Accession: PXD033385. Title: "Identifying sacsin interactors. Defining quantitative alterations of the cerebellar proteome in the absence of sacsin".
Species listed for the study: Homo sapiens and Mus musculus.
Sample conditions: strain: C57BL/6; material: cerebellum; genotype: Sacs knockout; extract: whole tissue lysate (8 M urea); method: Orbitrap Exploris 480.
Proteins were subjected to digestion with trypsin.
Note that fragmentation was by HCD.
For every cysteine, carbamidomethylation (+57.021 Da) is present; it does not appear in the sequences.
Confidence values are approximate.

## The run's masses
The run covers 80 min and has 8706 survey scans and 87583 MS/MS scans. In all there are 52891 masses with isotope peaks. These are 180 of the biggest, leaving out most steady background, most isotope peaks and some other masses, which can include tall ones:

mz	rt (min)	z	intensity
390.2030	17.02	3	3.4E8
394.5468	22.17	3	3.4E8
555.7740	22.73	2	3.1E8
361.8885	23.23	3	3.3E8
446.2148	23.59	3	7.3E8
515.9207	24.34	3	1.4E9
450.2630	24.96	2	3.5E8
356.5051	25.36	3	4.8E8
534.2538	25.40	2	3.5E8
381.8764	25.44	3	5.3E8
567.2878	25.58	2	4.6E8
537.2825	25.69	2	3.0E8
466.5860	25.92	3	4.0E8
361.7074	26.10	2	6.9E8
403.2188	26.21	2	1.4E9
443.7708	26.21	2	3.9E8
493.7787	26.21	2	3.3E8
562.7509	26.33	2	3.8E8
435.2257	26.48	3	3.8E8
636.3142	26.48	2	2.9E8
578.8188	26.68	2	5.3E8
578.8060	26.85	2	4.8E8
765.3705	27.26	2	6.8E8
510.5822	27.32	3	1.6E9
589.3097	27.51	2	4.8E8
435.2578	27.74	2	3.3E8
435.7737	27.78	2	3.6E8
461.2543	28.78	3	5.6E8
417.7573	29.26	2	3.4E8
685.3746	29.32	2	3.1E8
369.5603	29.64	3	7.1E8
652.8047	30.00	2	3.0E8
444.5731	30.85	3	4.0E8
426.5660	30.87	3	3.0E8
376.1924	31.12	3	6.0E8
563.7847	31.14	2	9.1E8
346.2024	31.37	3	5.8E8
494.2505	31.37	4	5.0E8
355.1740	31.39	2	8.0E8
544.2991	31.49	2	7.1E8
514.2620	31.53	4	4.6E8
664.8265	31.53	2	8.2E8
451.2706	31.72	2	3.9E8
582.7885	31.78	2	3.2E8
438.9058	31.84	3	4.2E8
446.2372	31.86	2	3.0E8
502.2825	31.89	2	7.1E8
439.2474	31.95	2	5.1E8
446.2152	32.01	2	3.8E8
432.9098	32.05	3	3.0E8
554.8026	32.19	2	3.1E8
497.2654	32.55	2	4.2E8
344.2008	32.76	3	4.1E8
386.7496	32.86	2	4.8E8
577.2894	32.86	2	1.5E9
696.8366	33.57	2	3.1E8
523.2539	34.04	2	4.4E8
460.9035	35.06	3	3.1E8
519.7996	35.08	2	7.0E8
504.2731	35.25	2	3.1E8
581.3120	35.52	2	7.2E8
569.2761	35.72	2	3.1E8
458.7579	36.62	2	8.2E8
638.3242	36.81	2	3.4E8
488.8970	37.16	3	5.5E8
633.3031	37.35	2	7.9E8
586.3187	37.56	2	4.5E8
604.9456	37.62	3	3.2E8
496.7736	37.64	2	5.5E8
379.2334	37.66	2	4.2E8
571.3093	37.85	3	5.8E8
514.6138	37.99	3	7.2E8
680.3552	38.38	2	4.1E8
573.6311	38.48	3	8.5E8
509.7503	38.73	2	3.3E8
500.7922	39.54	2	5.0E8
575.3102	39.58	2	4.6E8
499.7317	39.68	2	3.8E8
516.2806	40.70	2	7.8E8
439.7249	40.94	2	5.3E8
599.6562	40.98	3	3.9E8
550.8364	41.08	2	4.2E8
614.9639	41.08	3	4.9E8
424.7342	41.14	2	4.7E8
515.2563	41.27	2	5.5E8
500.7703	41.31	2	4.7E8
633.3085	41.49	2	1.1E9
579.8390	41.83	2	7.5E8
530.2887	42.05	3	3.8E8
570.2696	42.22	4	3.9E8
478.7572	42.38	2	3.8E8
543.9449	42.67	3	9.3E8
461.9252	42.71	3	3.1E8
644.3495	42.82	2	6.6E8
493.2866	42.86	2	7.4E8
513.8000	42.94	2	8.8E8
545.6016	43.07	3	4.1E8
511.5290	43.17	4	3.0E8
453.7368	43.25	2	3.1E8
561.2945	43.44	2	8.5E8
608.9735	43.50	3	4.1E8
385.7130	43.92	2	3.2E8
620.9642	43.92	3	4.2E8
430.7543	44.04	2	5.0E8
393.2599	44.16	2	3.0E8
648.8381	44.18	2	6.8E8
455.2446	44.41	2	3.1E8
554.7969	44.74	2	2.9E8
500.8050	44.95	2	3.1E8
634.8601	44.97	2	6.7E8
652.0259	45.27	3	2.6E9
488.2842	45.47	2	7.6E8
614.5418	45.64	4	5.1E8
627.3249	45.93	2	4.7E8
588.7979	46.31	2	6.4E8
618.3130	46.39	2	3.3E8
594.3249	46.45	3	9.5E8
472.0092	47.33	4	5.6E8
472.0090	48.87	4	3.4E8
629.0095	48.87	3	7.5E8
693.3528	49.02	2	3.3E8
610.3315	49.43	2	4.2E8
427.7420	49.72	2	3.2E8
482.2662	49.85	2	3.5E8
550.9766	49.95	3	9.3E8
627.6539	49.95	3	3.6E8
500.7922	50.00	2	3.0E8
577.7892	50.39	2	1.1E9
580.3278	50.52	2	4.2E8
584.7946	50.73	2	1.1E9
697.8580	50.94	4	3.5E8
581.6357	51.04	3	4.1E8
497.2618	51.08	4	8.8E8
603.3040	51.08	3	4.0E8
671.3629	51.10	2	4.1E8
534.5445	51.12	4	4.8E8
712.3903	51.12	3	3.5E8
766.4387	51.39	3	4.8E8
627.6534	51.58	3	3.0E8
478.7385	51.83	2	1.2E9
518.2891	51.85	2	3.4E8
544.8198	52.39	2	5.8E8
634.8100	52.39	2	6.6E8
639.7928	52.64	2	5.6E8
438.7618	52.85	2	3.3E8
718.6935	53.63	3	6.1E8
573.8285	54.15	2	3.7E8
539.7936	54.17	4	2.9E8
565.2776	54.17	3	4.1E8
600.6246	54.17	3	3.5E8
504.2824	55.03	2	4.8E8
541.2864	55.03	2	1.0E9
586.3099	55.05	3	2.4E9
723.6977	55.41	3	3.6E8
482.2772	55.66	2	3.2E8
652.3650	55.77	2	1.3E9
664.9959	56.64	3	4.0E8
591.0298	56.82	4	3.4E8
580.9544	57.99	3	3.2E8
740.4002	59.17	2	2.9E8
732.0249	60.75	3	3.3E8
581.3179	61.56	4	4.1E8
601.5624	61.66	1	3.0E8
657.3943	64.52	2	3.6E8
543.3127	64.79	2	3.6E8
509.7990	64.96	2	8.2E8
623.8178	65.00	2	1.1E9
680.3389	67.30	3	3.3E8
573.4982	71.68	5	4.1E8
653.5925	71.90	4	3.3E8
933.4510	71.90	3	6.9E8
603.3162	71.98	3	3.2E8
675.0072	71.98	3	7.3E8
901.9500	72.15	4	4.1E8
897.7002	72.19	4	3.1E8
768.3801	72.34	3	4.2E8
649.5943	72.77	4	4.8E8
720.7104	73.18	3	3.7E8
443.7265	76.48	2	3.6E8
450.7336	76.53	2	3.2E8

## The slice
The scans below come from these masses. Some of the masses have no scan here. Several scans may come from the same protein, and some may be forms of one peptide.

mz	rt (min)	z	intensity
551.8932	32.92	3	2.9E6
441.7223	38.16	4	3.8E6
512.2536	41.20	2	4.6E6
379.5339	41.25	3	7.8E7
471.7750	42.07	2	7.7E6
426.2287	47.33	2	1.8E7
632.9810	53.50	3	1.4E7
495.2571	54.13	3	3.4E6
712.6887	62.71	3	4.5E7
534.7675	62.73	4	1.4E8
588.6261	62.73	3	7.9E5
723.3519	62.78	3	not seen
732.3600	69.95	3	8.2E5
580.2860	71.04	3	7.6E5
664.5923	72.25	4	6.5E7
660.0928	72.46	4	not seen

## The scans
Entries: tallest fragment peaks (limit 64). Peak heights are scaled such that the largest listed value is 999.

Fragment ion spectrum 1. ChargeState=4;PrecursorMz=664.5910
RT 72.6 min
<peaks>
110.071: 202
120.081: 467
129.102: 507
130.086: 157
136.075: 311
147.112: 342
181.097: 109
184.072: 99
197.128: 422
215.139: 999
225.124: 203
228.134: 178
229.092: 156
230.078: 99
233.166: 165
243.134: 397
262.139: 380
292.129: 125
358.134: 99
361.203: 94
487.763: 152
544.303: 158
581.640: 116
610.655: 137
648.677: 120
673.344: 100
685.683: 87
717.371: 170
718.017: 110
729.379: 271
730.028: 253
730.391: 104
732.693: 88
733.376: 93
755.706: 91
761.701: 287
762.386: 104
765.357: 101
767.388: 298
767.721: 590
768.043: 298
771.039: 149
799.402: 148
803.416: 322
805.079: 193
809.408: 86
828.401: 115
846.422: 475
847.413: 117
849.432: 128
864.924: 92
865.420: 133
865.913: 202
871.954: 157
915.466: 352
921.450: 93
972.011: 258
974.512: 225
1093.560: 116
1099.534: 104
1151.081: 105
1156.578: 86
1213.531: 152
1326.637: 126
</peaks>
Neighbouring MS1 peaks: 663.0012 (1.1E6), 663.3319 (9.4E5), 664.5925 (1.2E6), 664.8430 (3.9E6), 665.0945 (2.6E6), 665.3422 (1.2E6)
Interpreted peaks: 110.071 -> immonium H, 120.081 -> immonium F, 129.102 -> y1-H2O, 130.086 -> y1-NH3, 147.112 -> y1, 215.139 -> a2, 225.124 -> b2-H2O, 228.134 -> internal-IN, 229.092 -> internal-NN, 243.134 -> b2, 262.139 -> y2, 358.134 -> internal-NNE, 361.203 -> y3, 487.763 -> y8 2+, 544.303 -> y9 2+, 581.640 -> y14 3+, 610.655 -> y15 3+, 673.344 -> y11 2+, 717.371 -> y6, 729.379 -> y18 3+, 732.693 -> b18 3+, 767.388 -> y19 3+, 767.721 -> y19 3+ 13C, 803.416 -> y13 2+, 805.079 -> y20 3+, 809.408 -> b7-NH3, 828.401 -> y7-H2O, 846.422 -> y7, 871.954 -> y14 2+, 915.466 -> y15 2+, 972.011 -> y16 2+, 974.512 -> y8, 1093.560 -> y18 2+
First choice: ELINNELSHFLEEIKEQEVVDK 0.99
Protein: Protein S100-B (S100b, P50114)

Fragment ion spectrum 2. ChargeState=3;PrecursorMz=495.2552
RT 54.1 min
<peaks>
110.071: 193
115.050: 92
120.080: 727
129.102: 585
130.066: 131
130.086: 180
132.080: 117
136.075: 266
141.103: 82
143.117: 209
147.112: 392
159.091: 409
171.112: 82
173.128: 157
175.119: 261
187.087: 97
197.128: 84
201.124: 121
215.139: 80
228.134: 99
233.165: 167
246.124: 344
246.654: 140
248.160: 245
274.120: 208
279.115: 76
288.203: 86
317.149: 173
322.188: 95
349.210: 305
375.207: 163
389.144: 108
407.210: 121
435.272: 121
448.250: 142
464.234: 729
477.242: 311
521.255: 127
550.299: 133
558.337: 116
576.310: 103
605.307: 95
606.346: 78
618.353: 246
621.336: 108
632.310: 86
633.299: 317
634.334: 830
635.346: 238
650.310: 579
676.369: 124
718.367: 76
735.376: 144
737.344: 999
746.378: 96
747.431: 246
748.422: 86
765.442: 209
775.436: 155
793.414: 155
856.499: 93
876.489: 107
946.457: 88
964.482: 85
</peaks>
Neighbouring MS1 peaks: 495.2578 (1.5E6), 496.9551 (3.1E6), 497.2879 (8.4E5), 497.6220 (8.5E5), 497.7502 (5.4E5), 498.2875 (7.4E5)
Interpreted peaks: 115.050 -> internal-GG, 120.080 -> immonium F, 129.102 -> y1-H2O, 130.086 -> y1-NH3, 143.117 -> internal-IG-CO, 147.112 -> y1, 159.091 -> immonium W, 171.112 -> internal-IG, 173.128 -> internal-LS-CO, 201.124 -> internal-LS, 228.134 -> internal-IGG, 246.124 -> internal-SW-CO, 248.160 -> y2, 274.120 -> internal-SW, 279.115 -> internal-MF, 317.149 -> y5-NH3 2+, 349.210 -> y3, 389.144 -> internal-SWD, 407.210 -> b3, 464.234 -> y4, 606.346 -> a6, 632.310 -> y5-H2O, 634.334 -> b6, 650.310 -> y5, 737.344 -> y6, 747.431 -> b7, 946.457 -> y9-H2O, 964.482 -> y9
First choice: KMFIGGLSWDTTK 0.99
Protein: Heterogeneous nuclear ribonucleoprotein D0 (Hnrnpd, Q60668)

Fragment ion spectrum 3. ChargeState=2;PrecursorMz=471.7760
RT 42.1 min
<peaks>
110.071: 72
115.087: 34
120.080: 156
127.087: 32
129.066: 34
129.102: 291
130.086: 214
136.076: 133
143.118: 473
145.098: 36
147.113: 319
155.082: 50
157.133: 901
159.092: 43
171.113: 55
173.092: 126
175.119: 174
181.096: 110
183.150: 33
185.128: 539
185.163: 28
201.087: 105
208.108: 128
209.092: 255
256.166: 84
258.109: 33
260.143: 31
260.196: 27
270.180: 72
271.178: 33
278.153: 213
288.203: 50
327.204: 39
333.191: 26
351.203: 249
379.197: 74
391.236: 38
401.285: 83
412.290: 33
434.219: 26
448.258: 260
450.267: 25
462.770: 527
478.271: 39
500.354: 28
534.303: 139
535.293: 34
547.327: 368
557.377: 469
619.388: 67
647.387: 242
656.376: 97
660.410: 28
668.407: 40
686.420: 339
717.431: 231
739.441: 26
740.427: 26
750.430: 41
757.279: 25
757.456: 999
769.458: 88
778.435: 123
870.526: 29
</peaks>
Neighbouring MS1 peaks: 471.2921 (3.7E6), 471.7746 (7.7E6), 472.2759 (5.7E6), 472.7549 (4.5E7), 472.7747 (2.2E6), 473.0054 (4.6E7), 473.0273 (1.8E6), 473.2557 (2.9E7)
Interpreted peaks: 129.102 -> y1-H2O, 130.086 -> y1-NH3, 147.113 -> y1, 208.108 -> b2-H2O, 209.092 -> b2-NH3, 260.143 -> y2-H2O, 270.180 -> internal-GIV, 278.153 -> y2, 327.204 -> internal-GIVG, 379.197 -> b4-NH3, 391.236 -> y3, 448.258 -> y4, 462.770 -> precursor-H2O 2+, 534.303 -> b6-H2O, 547.327 -> y5, 647.387 -> b7-H2O, 660.410 -> y6, 717.431 -> y7
First choice: QPGIVGLMK 0.99
Protein: Thymocyte nuclear protein 1 (Thyn1, Q91YJ3)
Looks chimeric with: ALAEGVLLR, charge 2, m/z 471.29; its peaks: 175.119 -> y1, 185.128 -> b2, 256.166 -> b3, 288.203 -> y2, 401.285 -> y3, 500.354 -> y4, 557.377 -> y5, 686.420 -> y6, 757.456 -> y7

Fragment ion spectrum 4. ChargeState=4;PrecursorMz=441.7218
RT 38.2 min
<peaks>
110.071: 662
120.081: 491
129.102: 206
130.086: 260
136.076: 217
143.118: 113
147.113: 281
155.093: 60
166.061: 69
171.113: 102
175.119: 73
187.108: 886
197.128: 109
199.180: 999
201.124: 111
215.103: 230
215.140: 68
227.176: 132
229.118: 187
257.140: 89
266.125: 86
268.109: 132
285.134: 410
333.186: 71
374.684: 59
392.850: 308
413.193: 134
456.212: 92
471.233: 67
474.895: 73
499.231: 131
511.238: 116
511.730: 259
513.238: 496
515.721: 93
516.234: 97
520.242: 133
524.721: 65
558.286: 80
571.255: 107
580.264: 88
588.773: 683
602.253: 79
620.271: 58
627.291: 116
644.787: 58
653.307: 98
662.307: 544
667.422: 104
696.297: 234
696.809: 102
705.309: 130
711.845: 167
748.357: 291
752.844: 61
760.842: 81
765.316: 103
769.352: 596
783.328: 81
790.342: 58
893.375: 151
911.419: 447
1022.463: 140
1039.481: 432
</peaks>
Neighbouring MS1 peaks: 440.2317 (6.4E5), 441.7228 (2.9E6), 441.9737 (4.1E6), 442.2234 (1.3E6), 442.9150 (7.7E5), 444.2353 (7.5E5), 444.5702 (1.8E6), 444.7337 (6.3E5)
Interpreted peaks: 110.071 -> immonium H, 120.081 -> immonium F, 129.102 -> y1-H2O, 130.086 -> y1-NH3, 136.076 -> immonium Y, 147.113 -> y1, 187.108 -> internal-DV-CO, 199.180 -> a2, 201.124 -> internal-ID-CO, 215.103 -> internal-DV, 227.176 -> b2, 229.118 -> internal-ID, 257.140 -> internal-FH-CO, 266.125 -> internal-HQ, 285.134 -> internal-FH, 374.684 -> y7 2+, 392.850 -> y10 3+, 413.193 -> internal-FHQ, 456.212 -> y8 2+, 474.895 -> y12 3+, 499.231 -> internal-DVFH, 511.238 -> y9-H2O 2+, 511.730 -> y9-NH3 2+, 513.238 -> y13 3+, 520.242 -> y9 2+, 580.264 -> y10-NH3 2+, 588.773 -> y10 2+, 653.307 -> y11-H2O 2+, 662.307 -> y11 2+, 711.845 -> y12 2+, 748.357 -> y7, 760.842 -> y13-NH3 2+, 769.352 -> y13 2+, 911.419 -> y8, 1022.463 -> y9-NH3, 1039.481 -> y9
First choice: LIDVFHQYSGREGDK 0.99
Protein: Protein S100-B (S100b, P50114)

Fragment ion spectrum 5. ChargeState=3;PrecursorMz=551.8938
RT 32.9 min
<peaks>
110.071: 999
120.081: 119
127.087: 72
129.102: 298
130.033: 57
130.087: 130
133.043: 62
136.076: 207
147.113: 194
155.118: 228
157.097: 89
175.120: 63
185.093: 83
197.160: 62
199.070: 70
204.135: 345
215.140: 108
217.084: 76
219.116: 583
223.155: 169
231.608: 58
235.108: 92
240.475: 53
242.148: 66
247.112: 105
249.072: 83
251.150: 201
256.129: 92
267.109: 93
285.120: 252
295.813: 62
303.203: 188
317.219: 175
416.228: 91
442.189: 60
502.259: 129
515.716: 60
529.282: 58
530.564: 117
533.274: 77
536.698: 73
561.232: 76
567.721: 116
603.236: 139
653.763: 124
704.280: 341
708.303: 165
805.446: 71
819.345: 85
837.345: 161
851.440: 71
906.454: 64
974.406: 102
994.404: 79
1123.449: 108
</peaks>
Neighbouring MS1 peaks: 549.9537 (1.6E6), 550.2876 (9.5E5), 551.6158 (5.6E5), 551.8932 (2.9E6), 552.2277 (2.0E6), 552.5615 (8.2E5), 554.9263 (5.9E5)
Interpreted peaks: 110.071 -> immonium H, 120.081 -> immonium F, 133.043 -> immonium C(cam), 219.116 -> a2, 247.112 -> b2, 267.109 -> y2-H2O, 285.120 -> y2, 530.564 -> precursor-CH4SO 3+, 561.232 -> y4, 567.721 -> y8 2+, 603.236 -> y9 2+, 653.763 -> y10 2+, 704.280 -> y11 2+, 708.303 -> y5, 837.345 -> y6, 974.406 -> y7
First choice: M[+15.9949]VTTACHEFFEHE 0.99
Protein: Protein S100-B (S100b, P50114)

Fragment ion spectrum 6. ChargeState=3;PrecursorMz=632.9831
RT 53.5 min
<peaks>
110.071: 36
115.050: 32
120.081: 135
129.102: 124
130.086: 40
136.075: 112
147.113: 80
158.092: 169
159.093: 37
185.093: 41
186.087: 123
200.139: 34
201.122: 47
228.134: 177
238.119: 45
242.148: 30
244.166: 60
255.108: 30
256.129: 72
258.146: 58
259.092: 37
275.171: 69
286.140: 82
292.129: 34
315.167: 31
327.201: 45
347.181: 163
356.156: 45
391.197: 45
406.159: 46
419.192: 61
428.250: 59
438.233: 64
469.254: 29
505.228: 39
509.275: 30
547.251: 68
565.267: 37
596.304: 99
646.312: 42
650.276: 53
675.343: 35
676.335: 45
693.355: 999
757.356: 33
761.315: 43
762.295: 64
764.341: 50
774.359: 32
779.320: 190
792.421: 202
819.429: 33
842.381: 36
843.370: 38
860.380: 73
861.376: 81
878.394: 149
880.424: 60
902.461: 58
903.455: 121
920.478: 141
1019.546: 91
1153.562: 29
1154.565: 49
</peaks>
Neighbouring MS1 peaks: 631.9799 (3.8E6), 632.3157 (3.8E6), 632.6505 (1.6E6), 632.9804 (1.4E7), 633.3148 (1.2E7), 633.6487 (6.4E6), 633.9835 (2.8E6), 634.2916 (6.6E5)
Interpreted peaks: 120.081 -> immonium F, 129.102 -> y1-H2O, 130.086 -> y1-NH3, 136.075 -> immonium Y, 147.113 -> y1, 158.092 -> a2, 159.093 -> a2 13C, 185.093 -> internal-PS, 186.087 -> b2, 200.139 -> internal-VQ-CO, 228.134 -> internal-VQ, 238.119 -> internal-PSA-H2O, 255.108 -> b3-H2O, 256.129 -> internal-PSA, 258.146 -> y2-NH3, 259.092 -> internal-EE, 275.171 -> y2, 292.129 -> internal-YQ, 327.201 -> internal-VVQ, 347.181 -> y6 2+, 356.156 -> b4-H2O, 406.159 -> internal-FEE, 419.192 -> internal-PSAY, 438.233 -> y3, 505.228 -> internal-FEEV, 509.275 -> y4, 547.251 -> internal-PSAYQ, 596.304 -> y5, 650.276 -> b6, 675.343 -> y6-H2O, 676.335 -> y6-NH3, 693.355 -> y6, 761.315 -> b7-H2O, 762.295 -> b7-NH3, 779.320 -> b7, 792.421 -> y7, 860.380 -> b8-H2O, 878.394 -> b8, 902.461 -> y8-H2O, 903.455 -> y8-NH3, 920.478 -> y8, 1019.546 -> y9
First choice: NASTFEEVVQVPSAYQK 0.99
Protein: Src substrate cortactin (Cttn, Q60598)
Looks chimeric with: LGDLGGDISSVTFYHQGK, charge 3, m/z 631.98; its peaks: 286.140 -> b3, 469.254 -> y4, 880.424 -> y7, 1153.562 -> y10

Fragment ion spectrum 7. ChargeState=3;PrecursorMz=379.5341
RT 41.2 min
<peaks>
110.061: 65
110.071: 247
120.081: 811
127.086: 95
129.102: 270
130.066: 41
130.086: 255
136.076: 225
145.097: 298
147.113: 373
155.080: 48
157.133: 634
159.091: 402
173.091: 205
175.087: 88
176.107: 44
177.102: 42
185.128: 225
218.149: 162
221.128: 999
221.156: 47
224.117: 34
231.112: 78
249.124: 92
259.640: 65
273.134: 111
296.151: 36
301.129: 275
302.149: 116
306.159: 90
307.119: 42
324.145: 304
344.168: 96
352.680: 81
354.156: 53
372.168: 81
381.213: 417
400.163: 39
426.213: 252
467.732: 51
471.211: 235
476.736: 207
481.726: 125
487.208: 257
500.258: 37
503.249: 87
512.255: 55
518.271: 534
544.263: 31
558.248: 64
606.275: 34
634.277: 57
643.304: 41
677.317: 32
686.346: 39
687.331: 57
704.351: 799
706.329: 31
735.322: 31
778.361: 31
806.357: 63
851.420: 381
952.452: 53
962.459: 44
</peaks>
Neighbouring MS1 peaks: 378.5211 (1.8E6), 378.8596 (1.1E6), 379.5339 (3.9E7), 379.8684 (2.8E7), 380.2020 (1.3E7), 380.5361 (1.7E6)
Interpreted peaks: 110.071 -> immonium H, 120.081 -> immonium F, 129.102 -> y1-H2O, 130.086 -> y1-NH3, 136.076 -> immonium Y, 145.097 -> internal-AT-CO, 147.113 -> y1, 155.080 -> internal-AT-H2O, 157.133 -> a2, 159.091 -> immonium W, 173.091 -> internal-AT, 185.128 -> b2, 218.149 -> y2, 221.128 -> internal-TF-CO, 231.112 -> internal-TF-H2O, 249.124 -> internal-TF, 259.640 -> y4 2+, 273.134 -> internal-HY-CO, 296.151 -> internal-WH-CO, 301.129 -> internal-HY, 324.145 -> internal-WH, 344.168 -> y5-NH3 2+, 352.680 -> y5 2+, 372.168 -> internal-HYA, 381.213 -> y3, 426.213 -> y6 2+, 467.732 -> y7-H2O 2+, 471.211 -> internal-FWH, 476.736 -> y7 2+, 487.208 -> internal-WHY, 500.258 -> y4-H2O, 503.249 -> y8-H2O 2+, 512.255 -> y8 2+, 518.271 -> y4, 558.248 -> internal-WHYA, 634.277 -> internal-FWHY, 704.351 -> y5, 851.420 -> y6
First choice: LATFWHYAK 0.99
Protein: ATP synthase F(0) complex subunit g, mitochondrial (Atp5mg, Q9CPQ8)

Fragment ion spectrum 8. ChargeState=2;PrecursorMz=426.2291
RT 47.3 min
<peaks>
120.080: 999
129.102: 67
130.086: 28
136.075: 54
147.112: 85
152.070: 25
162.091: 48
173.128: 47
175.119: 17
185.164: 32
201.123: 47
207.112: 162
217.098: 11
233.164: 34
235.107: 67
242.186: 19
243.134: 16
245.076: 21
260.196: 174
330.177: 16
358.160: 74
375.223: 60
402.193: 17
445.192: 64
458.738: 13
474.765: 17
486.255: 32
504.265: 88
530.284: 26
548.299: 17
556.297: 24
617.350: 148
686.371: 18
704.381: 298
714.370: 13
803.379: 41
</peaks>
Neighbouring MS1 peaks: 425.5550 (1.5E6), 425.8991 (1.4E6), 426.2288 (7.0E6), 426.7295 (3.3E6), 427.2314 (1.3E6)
Interpreted peaks: 120.080 -> immonium F, 129.102 -> y1-H2O, 130.086 -> y1-NH3, 147.112 -> y1, 173.128 -> internal-SI-CO, 201.123 -> internal-SI, 207.112 -> a2, 217.098 -> b2-H2O, 235.107 -> b2, 242.186 -> y2-H2O, 243.134 -> internal-IE, 245.076 -> internal-ED, 260.196 -> y2, 330.177 -> b3-H2O, 358.160 -> internal-IED, 375.223 -> y3, 445.192 -> internal-SIED, 486.255 -> y4-H2O, 504.265 -> y4, 617.350 -> y5, 686.371 -> y6-H2O, 704.381 -> y6
First choice: FSIEDLK 0.95
Protein: Thymocyte nuclear protein 1 (Thyn1, Q91YJ3)

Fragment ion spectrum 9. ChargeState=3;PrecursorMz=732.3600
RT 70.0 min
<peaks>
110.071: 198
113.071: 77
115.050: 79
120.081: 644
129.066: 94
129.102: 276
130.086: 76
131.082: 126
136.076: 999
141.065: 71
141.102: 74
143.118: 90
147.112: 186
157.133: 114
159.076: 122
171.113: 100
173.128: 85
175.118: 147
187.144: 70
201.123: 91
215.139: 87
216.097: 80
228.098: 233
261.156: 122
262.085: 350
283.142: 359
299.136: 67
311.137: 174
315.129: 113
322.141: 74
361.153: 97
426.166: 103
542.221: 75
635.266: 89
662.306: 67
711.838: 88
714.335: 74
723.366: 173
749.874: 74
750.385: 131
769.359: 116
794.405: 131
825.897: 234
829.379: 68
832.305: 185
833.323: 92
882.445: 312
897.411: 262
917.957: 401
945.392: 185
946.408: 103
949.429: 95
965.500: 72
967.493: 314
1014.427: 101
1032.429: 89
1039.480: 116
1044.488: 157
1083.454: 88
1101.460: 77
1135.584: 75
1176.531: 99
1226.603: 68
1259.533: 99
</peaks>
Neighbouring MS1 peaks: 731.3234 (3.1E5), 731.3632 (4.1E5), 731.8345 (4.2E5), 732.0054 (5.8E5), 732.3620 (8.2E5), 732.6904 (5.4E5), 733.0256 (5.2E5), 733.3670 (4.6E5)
Against scan 4, the neutral mass is about 431.20 Da heavier. The peaks in common include scan 4's y1, y9, y11 2+, y12 2+ and y13 2+.
Interpreted peaks: 110.071 -> immonium H, 115.050 -> b1, 120.081 -> immonium F, 129.102 -> y1-H2O, 130.086 -> y1-NH3, 136.076 -> immonium Y, 143.118 -> internal-VA-CO, 147.112 -> y1, 171.113 -> internal-VA, 262.085 -> b2, 361.153 -> b3, 662.306 -> y11 2+, 711.838 -> y12 2+, 769.359 -> y13 2+, 825.897 -> y14 2+, 882.445 -> y15 2+, 917.957 -> y16 2+, 967.493 -> y17 2+, 1039.480 -> y9, 1176.531 -> y10
First choice: [+43.0058]-AM[+15.9949]VALIDVFHQYSGREGDK 0.80; alternatively other 0.20
Protein: Protein S100-B (S100b, P50114), if the peptide is right

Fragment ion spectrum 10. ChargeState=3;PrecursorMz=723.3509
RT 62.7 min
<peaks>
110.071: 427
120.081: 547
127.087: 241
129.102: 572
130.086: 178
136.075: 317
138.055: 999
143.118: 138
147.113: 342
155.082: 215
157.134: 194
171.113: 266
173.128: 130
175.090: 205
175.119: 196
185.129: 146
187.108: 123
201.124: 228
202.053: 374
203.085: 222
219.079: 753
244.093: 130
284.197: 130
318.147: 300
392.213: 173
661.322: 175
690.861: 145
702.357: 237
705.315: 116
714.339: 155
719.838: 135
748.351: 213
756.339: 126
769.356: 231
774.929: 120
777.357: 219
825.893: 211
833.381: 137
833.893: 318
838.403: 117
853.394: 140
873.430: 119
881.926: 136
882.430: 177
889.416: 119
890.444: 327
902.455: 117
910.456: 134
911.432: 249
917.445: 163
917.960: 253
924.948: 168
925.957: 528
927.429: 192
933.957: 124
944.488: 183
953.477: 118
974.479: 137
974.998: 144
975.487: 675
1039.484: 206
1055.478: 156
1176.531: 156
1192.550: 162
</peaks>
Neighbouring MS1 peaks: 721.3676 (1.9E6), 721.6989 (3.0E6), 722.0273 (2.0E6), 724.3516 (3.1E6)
Against scan 4, this peptide measures about 404.17 Da heavier. Recurring here: that scan's y1, y7, y8 and y9.
Interpreted peaks: 110.071 -> immonium H, 120.081 -> immonium F, 129.102 -> y1-H2O, 130.086 -> y1-NH3, 136.075 -> immonium Y, 143.118 -> internal-VA-CO, 147.113 -> y1, 155.082 -> b2-CH4SO, 157.134 -> internal-AL-CO, 171.113 -> internal-VA, 185.129 -> internal-AL, 219.079 -> b2, 284.197 -> internal-VAL, 318.147 -> b3, 661.322 -> y6, 719.838 -> y12 2+, 748.351 -> y7, 777.357 -> y13 2+, 833.893 -> y14 2+, 881.926 -> y15-NH3 2+, 882.430 -> y15-NH3 2+ 13C, 890.444 -> y15 2+, 911.432 -> y8, 917.445 -> y16-NH3 2+, 925.957 -> y16 2+, 975.487 -> y17 2+, 1039.484 -> y9, 1192.550 -> y10
First choice: AM[+15.9949]VALIDVFH[+15.9949]QYSGREGDK 0.65; alternatively other 0.35
Protein: Protein S100-B (S100b, P50114), if the peptide is right

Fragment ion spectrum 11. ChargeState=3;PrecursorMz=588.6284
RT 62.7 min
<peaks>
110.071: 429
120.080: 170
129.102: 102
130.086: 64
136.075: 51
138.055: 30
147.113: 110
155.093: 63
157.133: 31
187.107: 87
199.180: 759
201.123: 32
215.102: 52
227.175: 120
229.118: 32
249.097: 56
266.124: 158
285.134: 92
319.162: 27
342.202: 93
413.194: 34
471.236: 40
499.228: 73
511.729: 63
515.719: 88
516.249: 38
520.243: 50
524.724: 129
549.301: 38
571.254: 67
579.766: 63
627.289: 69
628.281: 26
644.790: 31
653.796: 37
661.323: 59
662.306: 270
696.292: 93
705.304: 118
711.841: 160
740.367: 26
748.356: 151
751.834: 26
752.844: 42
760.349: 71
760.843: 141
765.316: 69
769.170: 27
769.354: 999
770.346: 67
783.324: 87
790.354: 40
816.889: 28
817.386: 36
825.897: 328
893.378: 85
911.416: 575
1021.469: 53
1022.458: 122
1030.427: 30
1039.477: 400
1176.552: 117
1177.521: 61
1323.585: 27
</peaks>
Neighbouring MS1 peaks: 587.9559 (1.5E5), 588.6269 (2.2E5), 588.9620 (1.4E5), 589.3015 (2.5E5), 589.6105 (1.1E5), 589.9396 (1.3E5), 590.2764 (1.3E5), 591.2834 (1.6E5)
The same neutral mass as scan 4, in a different charge state, but 24 min later. The peaks in common include that scan's y1, y7, y8, y9, y9 2+, y11 2+, y12 2+ and y13 2+.
Interpreted peaks: 110.071 -> immonium H, 120.080 -> immonium F, 129.102 -> y1-H2O, 130.086 -> y1-NH3, 136.075 -> immonium Y, 147.113 -> y1, 187.107 -> internal-DV-CO, 199.180 -> a2, 201.123 -> internal-ID-CO, 215.102 -> internal-DV, 227.175 -> b2, 229.118 -> internal-ID, 266.124 -> internal-HQ, 285.134 -> internal-FH, 319.162 -> y3, 342.202 -> b3, 413.194 -> internal-FHQ, 499.228 -> internal-DVFH, 511.729 -> y9-NH3 2+, 520.243 -> y9 2+, 579.766 -> y10-H2O 2+, 653.796 -> y11-NH3 2+, 661.323 -> y6, 662.306 -> y11 2+, 711.841 -> y12 2+, 748.356 -> y7, 760.349 -> y13-H2O 2+, 760.843 -> y13-NH3 2+, 769.354 -> y13 2+, 816.889 -> y14-H2O 2+, 817.386 -> y14-NH3 2+, 825.897 -> y14 2+, 911.416 -> y8, 1021.469 -> y9-H2O, 1022.458 -> y9-NH3, 1039.477 -> y9
First choice: LIDVFHQYSGREGDK 0.99
Protein: Protein S100-B (S100b, P50114)

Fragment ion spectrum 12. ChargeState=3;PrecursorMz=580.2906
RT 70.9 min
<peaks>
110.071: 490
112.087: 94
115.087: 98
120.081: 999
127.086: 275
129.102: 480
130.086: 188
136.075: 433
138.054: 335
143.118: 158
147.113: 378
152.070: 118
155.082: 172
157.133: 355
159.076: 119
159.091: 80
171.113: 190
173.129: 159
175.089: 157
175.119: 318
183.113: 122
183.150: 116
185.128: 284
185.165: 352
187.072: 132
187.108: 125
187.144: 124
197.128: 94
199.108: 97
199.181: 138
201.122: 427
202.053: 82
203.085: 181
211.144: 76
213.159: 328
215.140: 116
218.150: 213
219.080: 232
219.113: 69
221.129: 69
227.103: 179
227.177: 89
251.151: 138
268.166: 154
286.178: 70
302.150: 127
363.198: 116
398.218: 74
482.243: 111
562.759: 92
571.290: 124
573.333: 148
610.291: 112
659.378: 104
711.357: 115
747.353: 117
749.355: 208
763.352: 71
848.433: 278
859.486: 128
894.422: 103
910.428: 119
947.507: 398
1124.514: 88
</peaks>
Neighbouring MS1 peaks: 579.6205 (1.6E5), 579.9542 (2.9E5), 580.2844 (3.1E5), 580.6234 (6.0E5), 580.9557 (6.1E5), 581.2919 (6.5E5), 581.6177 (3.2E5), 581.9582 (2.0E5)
Interpreted peaks: 110.071 -> immonium H, 112.087 -> immonium R-NH3, 120.081 -> immonium F, 136.075 -> immonium Y, 155.082 -> b2-CH4SO, 175.119 -> y1, 219.080 -> b2, 302.150 -> y3-NH3, 482.243 -> y4, 562.759 -> y9 2+, 610.291 -> y5, 711.357 -> y12 2+, 763.352 -> y6, 910.428 -> y7, 1124.514 -> y9
First choice: AM[+15.9949]VALIDVFH[+15.9949]QYSGR 0.55; alternatively other 0.45
Protein: Protein S100-B (S100b, P50114), if the peptide is right

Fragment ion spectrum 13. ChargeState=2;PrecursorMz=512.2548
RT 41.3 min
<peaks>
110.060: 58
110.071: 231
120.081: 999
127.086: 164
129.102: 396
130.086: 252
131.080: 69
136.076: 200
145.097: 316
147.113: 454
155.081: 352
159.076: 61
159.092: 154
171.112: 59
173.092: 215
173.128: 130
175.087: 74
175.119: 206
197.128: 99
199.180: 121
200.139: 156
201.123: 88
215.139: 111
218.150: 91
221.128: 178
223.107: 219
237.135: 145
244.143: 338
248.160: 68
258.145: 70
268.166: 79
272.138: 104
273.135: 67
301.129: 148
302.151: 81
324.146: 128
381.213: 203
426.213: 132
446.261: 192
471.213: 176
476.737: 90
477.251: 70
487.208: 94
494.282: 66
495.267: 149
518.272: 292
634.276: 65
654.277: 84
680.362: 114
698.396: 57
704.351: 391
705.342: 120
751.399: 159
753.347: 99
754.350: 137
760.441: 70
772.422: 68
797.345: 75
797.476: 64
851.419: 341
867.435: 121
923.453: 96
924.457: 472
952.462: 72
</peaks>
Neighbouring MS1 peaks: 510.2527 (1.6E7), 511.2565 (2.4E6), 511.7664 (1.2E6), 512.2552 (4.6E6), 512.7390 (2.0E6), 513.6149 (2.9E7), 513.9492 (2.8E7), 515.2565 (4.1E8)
Relative to scan 7, this peptide measures about 113.09 Da lighter. Recurring here: scan 7's y1, y2, y3, y4, y5, y6, y6 2+ and y7 2+.
Interpreted peaks: 110.071 -> immonium H, 120.081 -> immonium F, 129.102 -> y1-H2O, 130.086 -> y1-NH3, 136.076 -> immonium Y, 145.097 -> a2, 147.113 -> y1, 155.081 -> b2-H2O, 159.092 -> immonium W, 173.092 -> b2, 200.139 -> y2-H2O, 201.123 -> y2-NH3, 218.150 -> y2, 273.135 -> internal-HY-CO, 301.129 -> internal-HY, 302.151 -> b3-H2O, 324.146 -> internal-WH, 381.213 -> y3, 426.213 -> y6 2+, 471.213 -> internal-FWH, 476.737 -> y7 2+, 487.208 -> internal-WHY, 518.272 -> y4, 634.276 -> internal-FWHY, 704.351 -> y5, 851.419 -> y6, 952.462 -> y7
First choice: ATFWHYAK 0.99
Protein: ATP synthase F(0) complex subunit g, mitochondrial (Atp5mg, Q9CPQ8)

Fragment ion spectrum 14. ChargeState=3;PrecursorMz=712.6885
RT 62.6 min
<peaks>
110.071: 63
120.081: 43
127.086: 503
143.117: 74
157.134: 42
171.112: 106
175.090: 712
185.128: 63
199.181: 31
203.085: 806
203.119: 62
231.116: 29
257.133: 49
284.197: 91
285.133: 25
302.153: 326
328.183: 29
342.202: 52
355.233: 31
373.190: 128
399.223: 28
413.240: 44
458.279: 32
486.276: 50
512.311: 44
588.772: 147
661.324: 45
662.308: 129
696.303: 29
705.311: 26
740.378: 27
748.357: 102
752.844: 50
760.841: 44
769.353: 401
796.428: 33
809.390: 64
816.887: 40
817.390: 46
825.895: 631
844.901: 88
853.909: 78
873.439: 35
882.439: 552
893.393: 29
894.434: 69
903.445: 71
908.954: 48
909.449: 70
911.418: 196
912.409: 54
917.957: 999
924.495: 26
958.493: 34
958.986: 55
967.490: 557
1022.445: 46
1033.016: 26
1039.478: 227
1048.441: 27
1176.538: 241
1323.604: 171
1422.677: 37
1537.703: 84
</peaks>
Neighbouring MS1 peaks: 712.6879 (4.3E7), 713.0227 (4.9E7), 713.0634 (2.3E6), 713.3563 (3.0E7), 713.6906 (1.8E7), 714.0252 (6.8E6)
Against scan 11, this peptide measures about 372.18 Da heavier. The two peak together, so the shorter may have broken off the longer in the ion source. The peaks in common include scan 11's y6, y7, y8, y9, y11 2+, y13 2+ and y14 2+.
Interpreted peaks: 110.071 -> immonium H, 120.081 -> immonium F, 143.117 -> internal-VA-CO, 157.134 -> internal-AL-CO, 171.112 -> internal-VA, 175.090 -> a2, 185.128 -> internal-AL, 203.085 -> b2, 203.119 -> internal-MV-CO, 231.116 -> internal-MV, 284.197 -> internal-VAL, 285.133 -> internal-FH, 302.153 -> b3, 328.183 -> internal-IDV, 342.202 -> internal-LID, 373.190 -> b4, 413.240 -> internal-ALID, 458.279 -> a5, 486.276 -> b5, 588.772 -> y10 2+, 661.324 -> y6, 662.308 -> y11 2+, 748.357 -> y7, 760.841 -> y13-NH3 2+, 769.353 -> y13 2+, 816.887 -> y14-H2O 2+, 817.390 -> y14-NH3 2+, 825.895 -> y14 2+, 873.439 -> y15-H2O 2+, 882.439 -> y15 2+, 908.954 -> y16-H2O 2+, 909.449 -> b16 2+, 911.418 -> y8, 917.957 -> y16 2+, 958.493 -> y17-H2O 2+, 958.986 -> y17-H2O 2+ 13C, 967.490 -> y17 2+, 1022.445 -> y9-NH3, 1033.016 -> y18 2+, 1039.478 -> y9, 1176.538 -> y10, 1323.604 -> y11, 1422.677 -> y12, 1537.703 -> y13
First choice: AMVALIDVFHQYSGREGDK 0.99
Protein: Protein S100-B (S100b, P50114)

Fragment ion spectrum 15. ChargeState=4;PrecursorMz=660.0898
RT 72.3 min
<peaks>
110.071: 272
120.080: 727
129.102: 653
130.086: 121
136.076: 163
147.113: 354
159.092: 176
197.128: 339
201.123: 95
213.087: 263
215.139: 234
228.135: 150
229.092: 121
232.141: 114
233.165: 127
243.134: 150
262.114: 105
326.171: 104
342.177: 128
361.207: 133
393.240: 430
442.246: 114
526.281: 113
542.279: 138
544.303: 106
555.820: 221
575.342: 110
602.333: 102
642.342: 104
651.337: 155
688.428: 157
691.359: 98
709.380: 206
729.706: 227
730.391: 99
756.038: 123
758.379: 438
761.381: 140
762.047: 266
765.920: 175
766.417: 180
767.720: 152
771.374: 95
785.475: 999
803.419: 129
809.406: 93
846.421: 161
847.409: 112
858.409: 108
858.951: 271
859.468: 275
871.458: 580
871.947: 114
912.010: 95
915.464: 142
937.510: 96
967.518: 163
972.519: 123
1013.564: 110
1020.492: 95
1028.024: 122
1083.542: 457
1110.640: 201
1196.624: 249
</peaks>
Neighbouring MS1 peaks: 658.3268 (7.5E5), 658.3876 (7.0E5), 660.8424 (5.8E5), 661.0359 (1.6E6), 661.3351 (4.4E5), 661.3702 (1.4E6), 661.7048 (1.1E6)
Interpreted peaks: no assignments
First choice: unidentified

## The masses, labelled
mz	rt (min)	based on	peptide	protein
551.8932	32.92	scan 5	M[+15.9949]VTTACHEFFEHE	S100b
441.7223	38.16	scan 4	LIDVFHQYSGREGDK	S100b
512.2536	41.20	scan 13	ATFWHYAK	Atp5mg
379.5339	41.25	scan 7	LATFWHYAK	Atp5mg
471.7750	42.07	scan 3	QPGIVGLMK	Thyn1
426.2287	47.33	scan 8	FSIEDLK	Thyn1
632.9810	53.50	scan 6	NASTFEEVVQVPSAYQK	Cttn
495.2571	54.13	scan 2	KMFIGGLSWDTTK	Hnrnpd
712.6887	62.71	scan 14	AMVALIDVFHQYSGREGDK	S100b
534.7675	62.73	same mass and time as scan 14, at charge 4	AMVALIDVFHQYSGREGDK	S100b
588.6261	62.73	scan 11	LIDVFHQYSGREGDK	S100b
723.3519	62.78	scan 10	AM[+15.9949]VALIDVFH[+15.9949]QYSGREGDK (uncertain)	S100b, if the peptide is right
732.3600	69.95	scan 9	[+43.0058]-AM[+15.9949]VALIDVFHQYSGREGDK (uncertain)	S100b, if the peptide is right
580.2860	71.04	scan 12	AM[+15.9949]VALIDVFH[+15.9949]QYSGR (uncertain)	S100b, if the peptide is right
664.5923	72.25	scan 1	ELINNELSHFLEEIKEQEVVDK	S100b
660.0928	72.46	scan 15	unassigned	-

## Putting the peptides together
- Scans 1, 4, 5, 11 and 14: 4 peptides of Protein S100-B (S100b, P50114). These scans cover residues 7-25, 35-56 and 80-92 of its 92 residues. Scans 9, 10 and 12 may belong here too.
- Scans 3 and 8: 2 peptides of Thymocyte nuclear protein 1 (Thyn1, Q91YJ3). These scans cover residues 76-82 and 121-129 of its 226 residues.
- Scans 7 and 13: 2 peptides of ATP synthase F(0) complex subunit g, mitochondrial (Atp5mg, Q9CPQ8). These scans cover residues 27-35 of its 103 residues.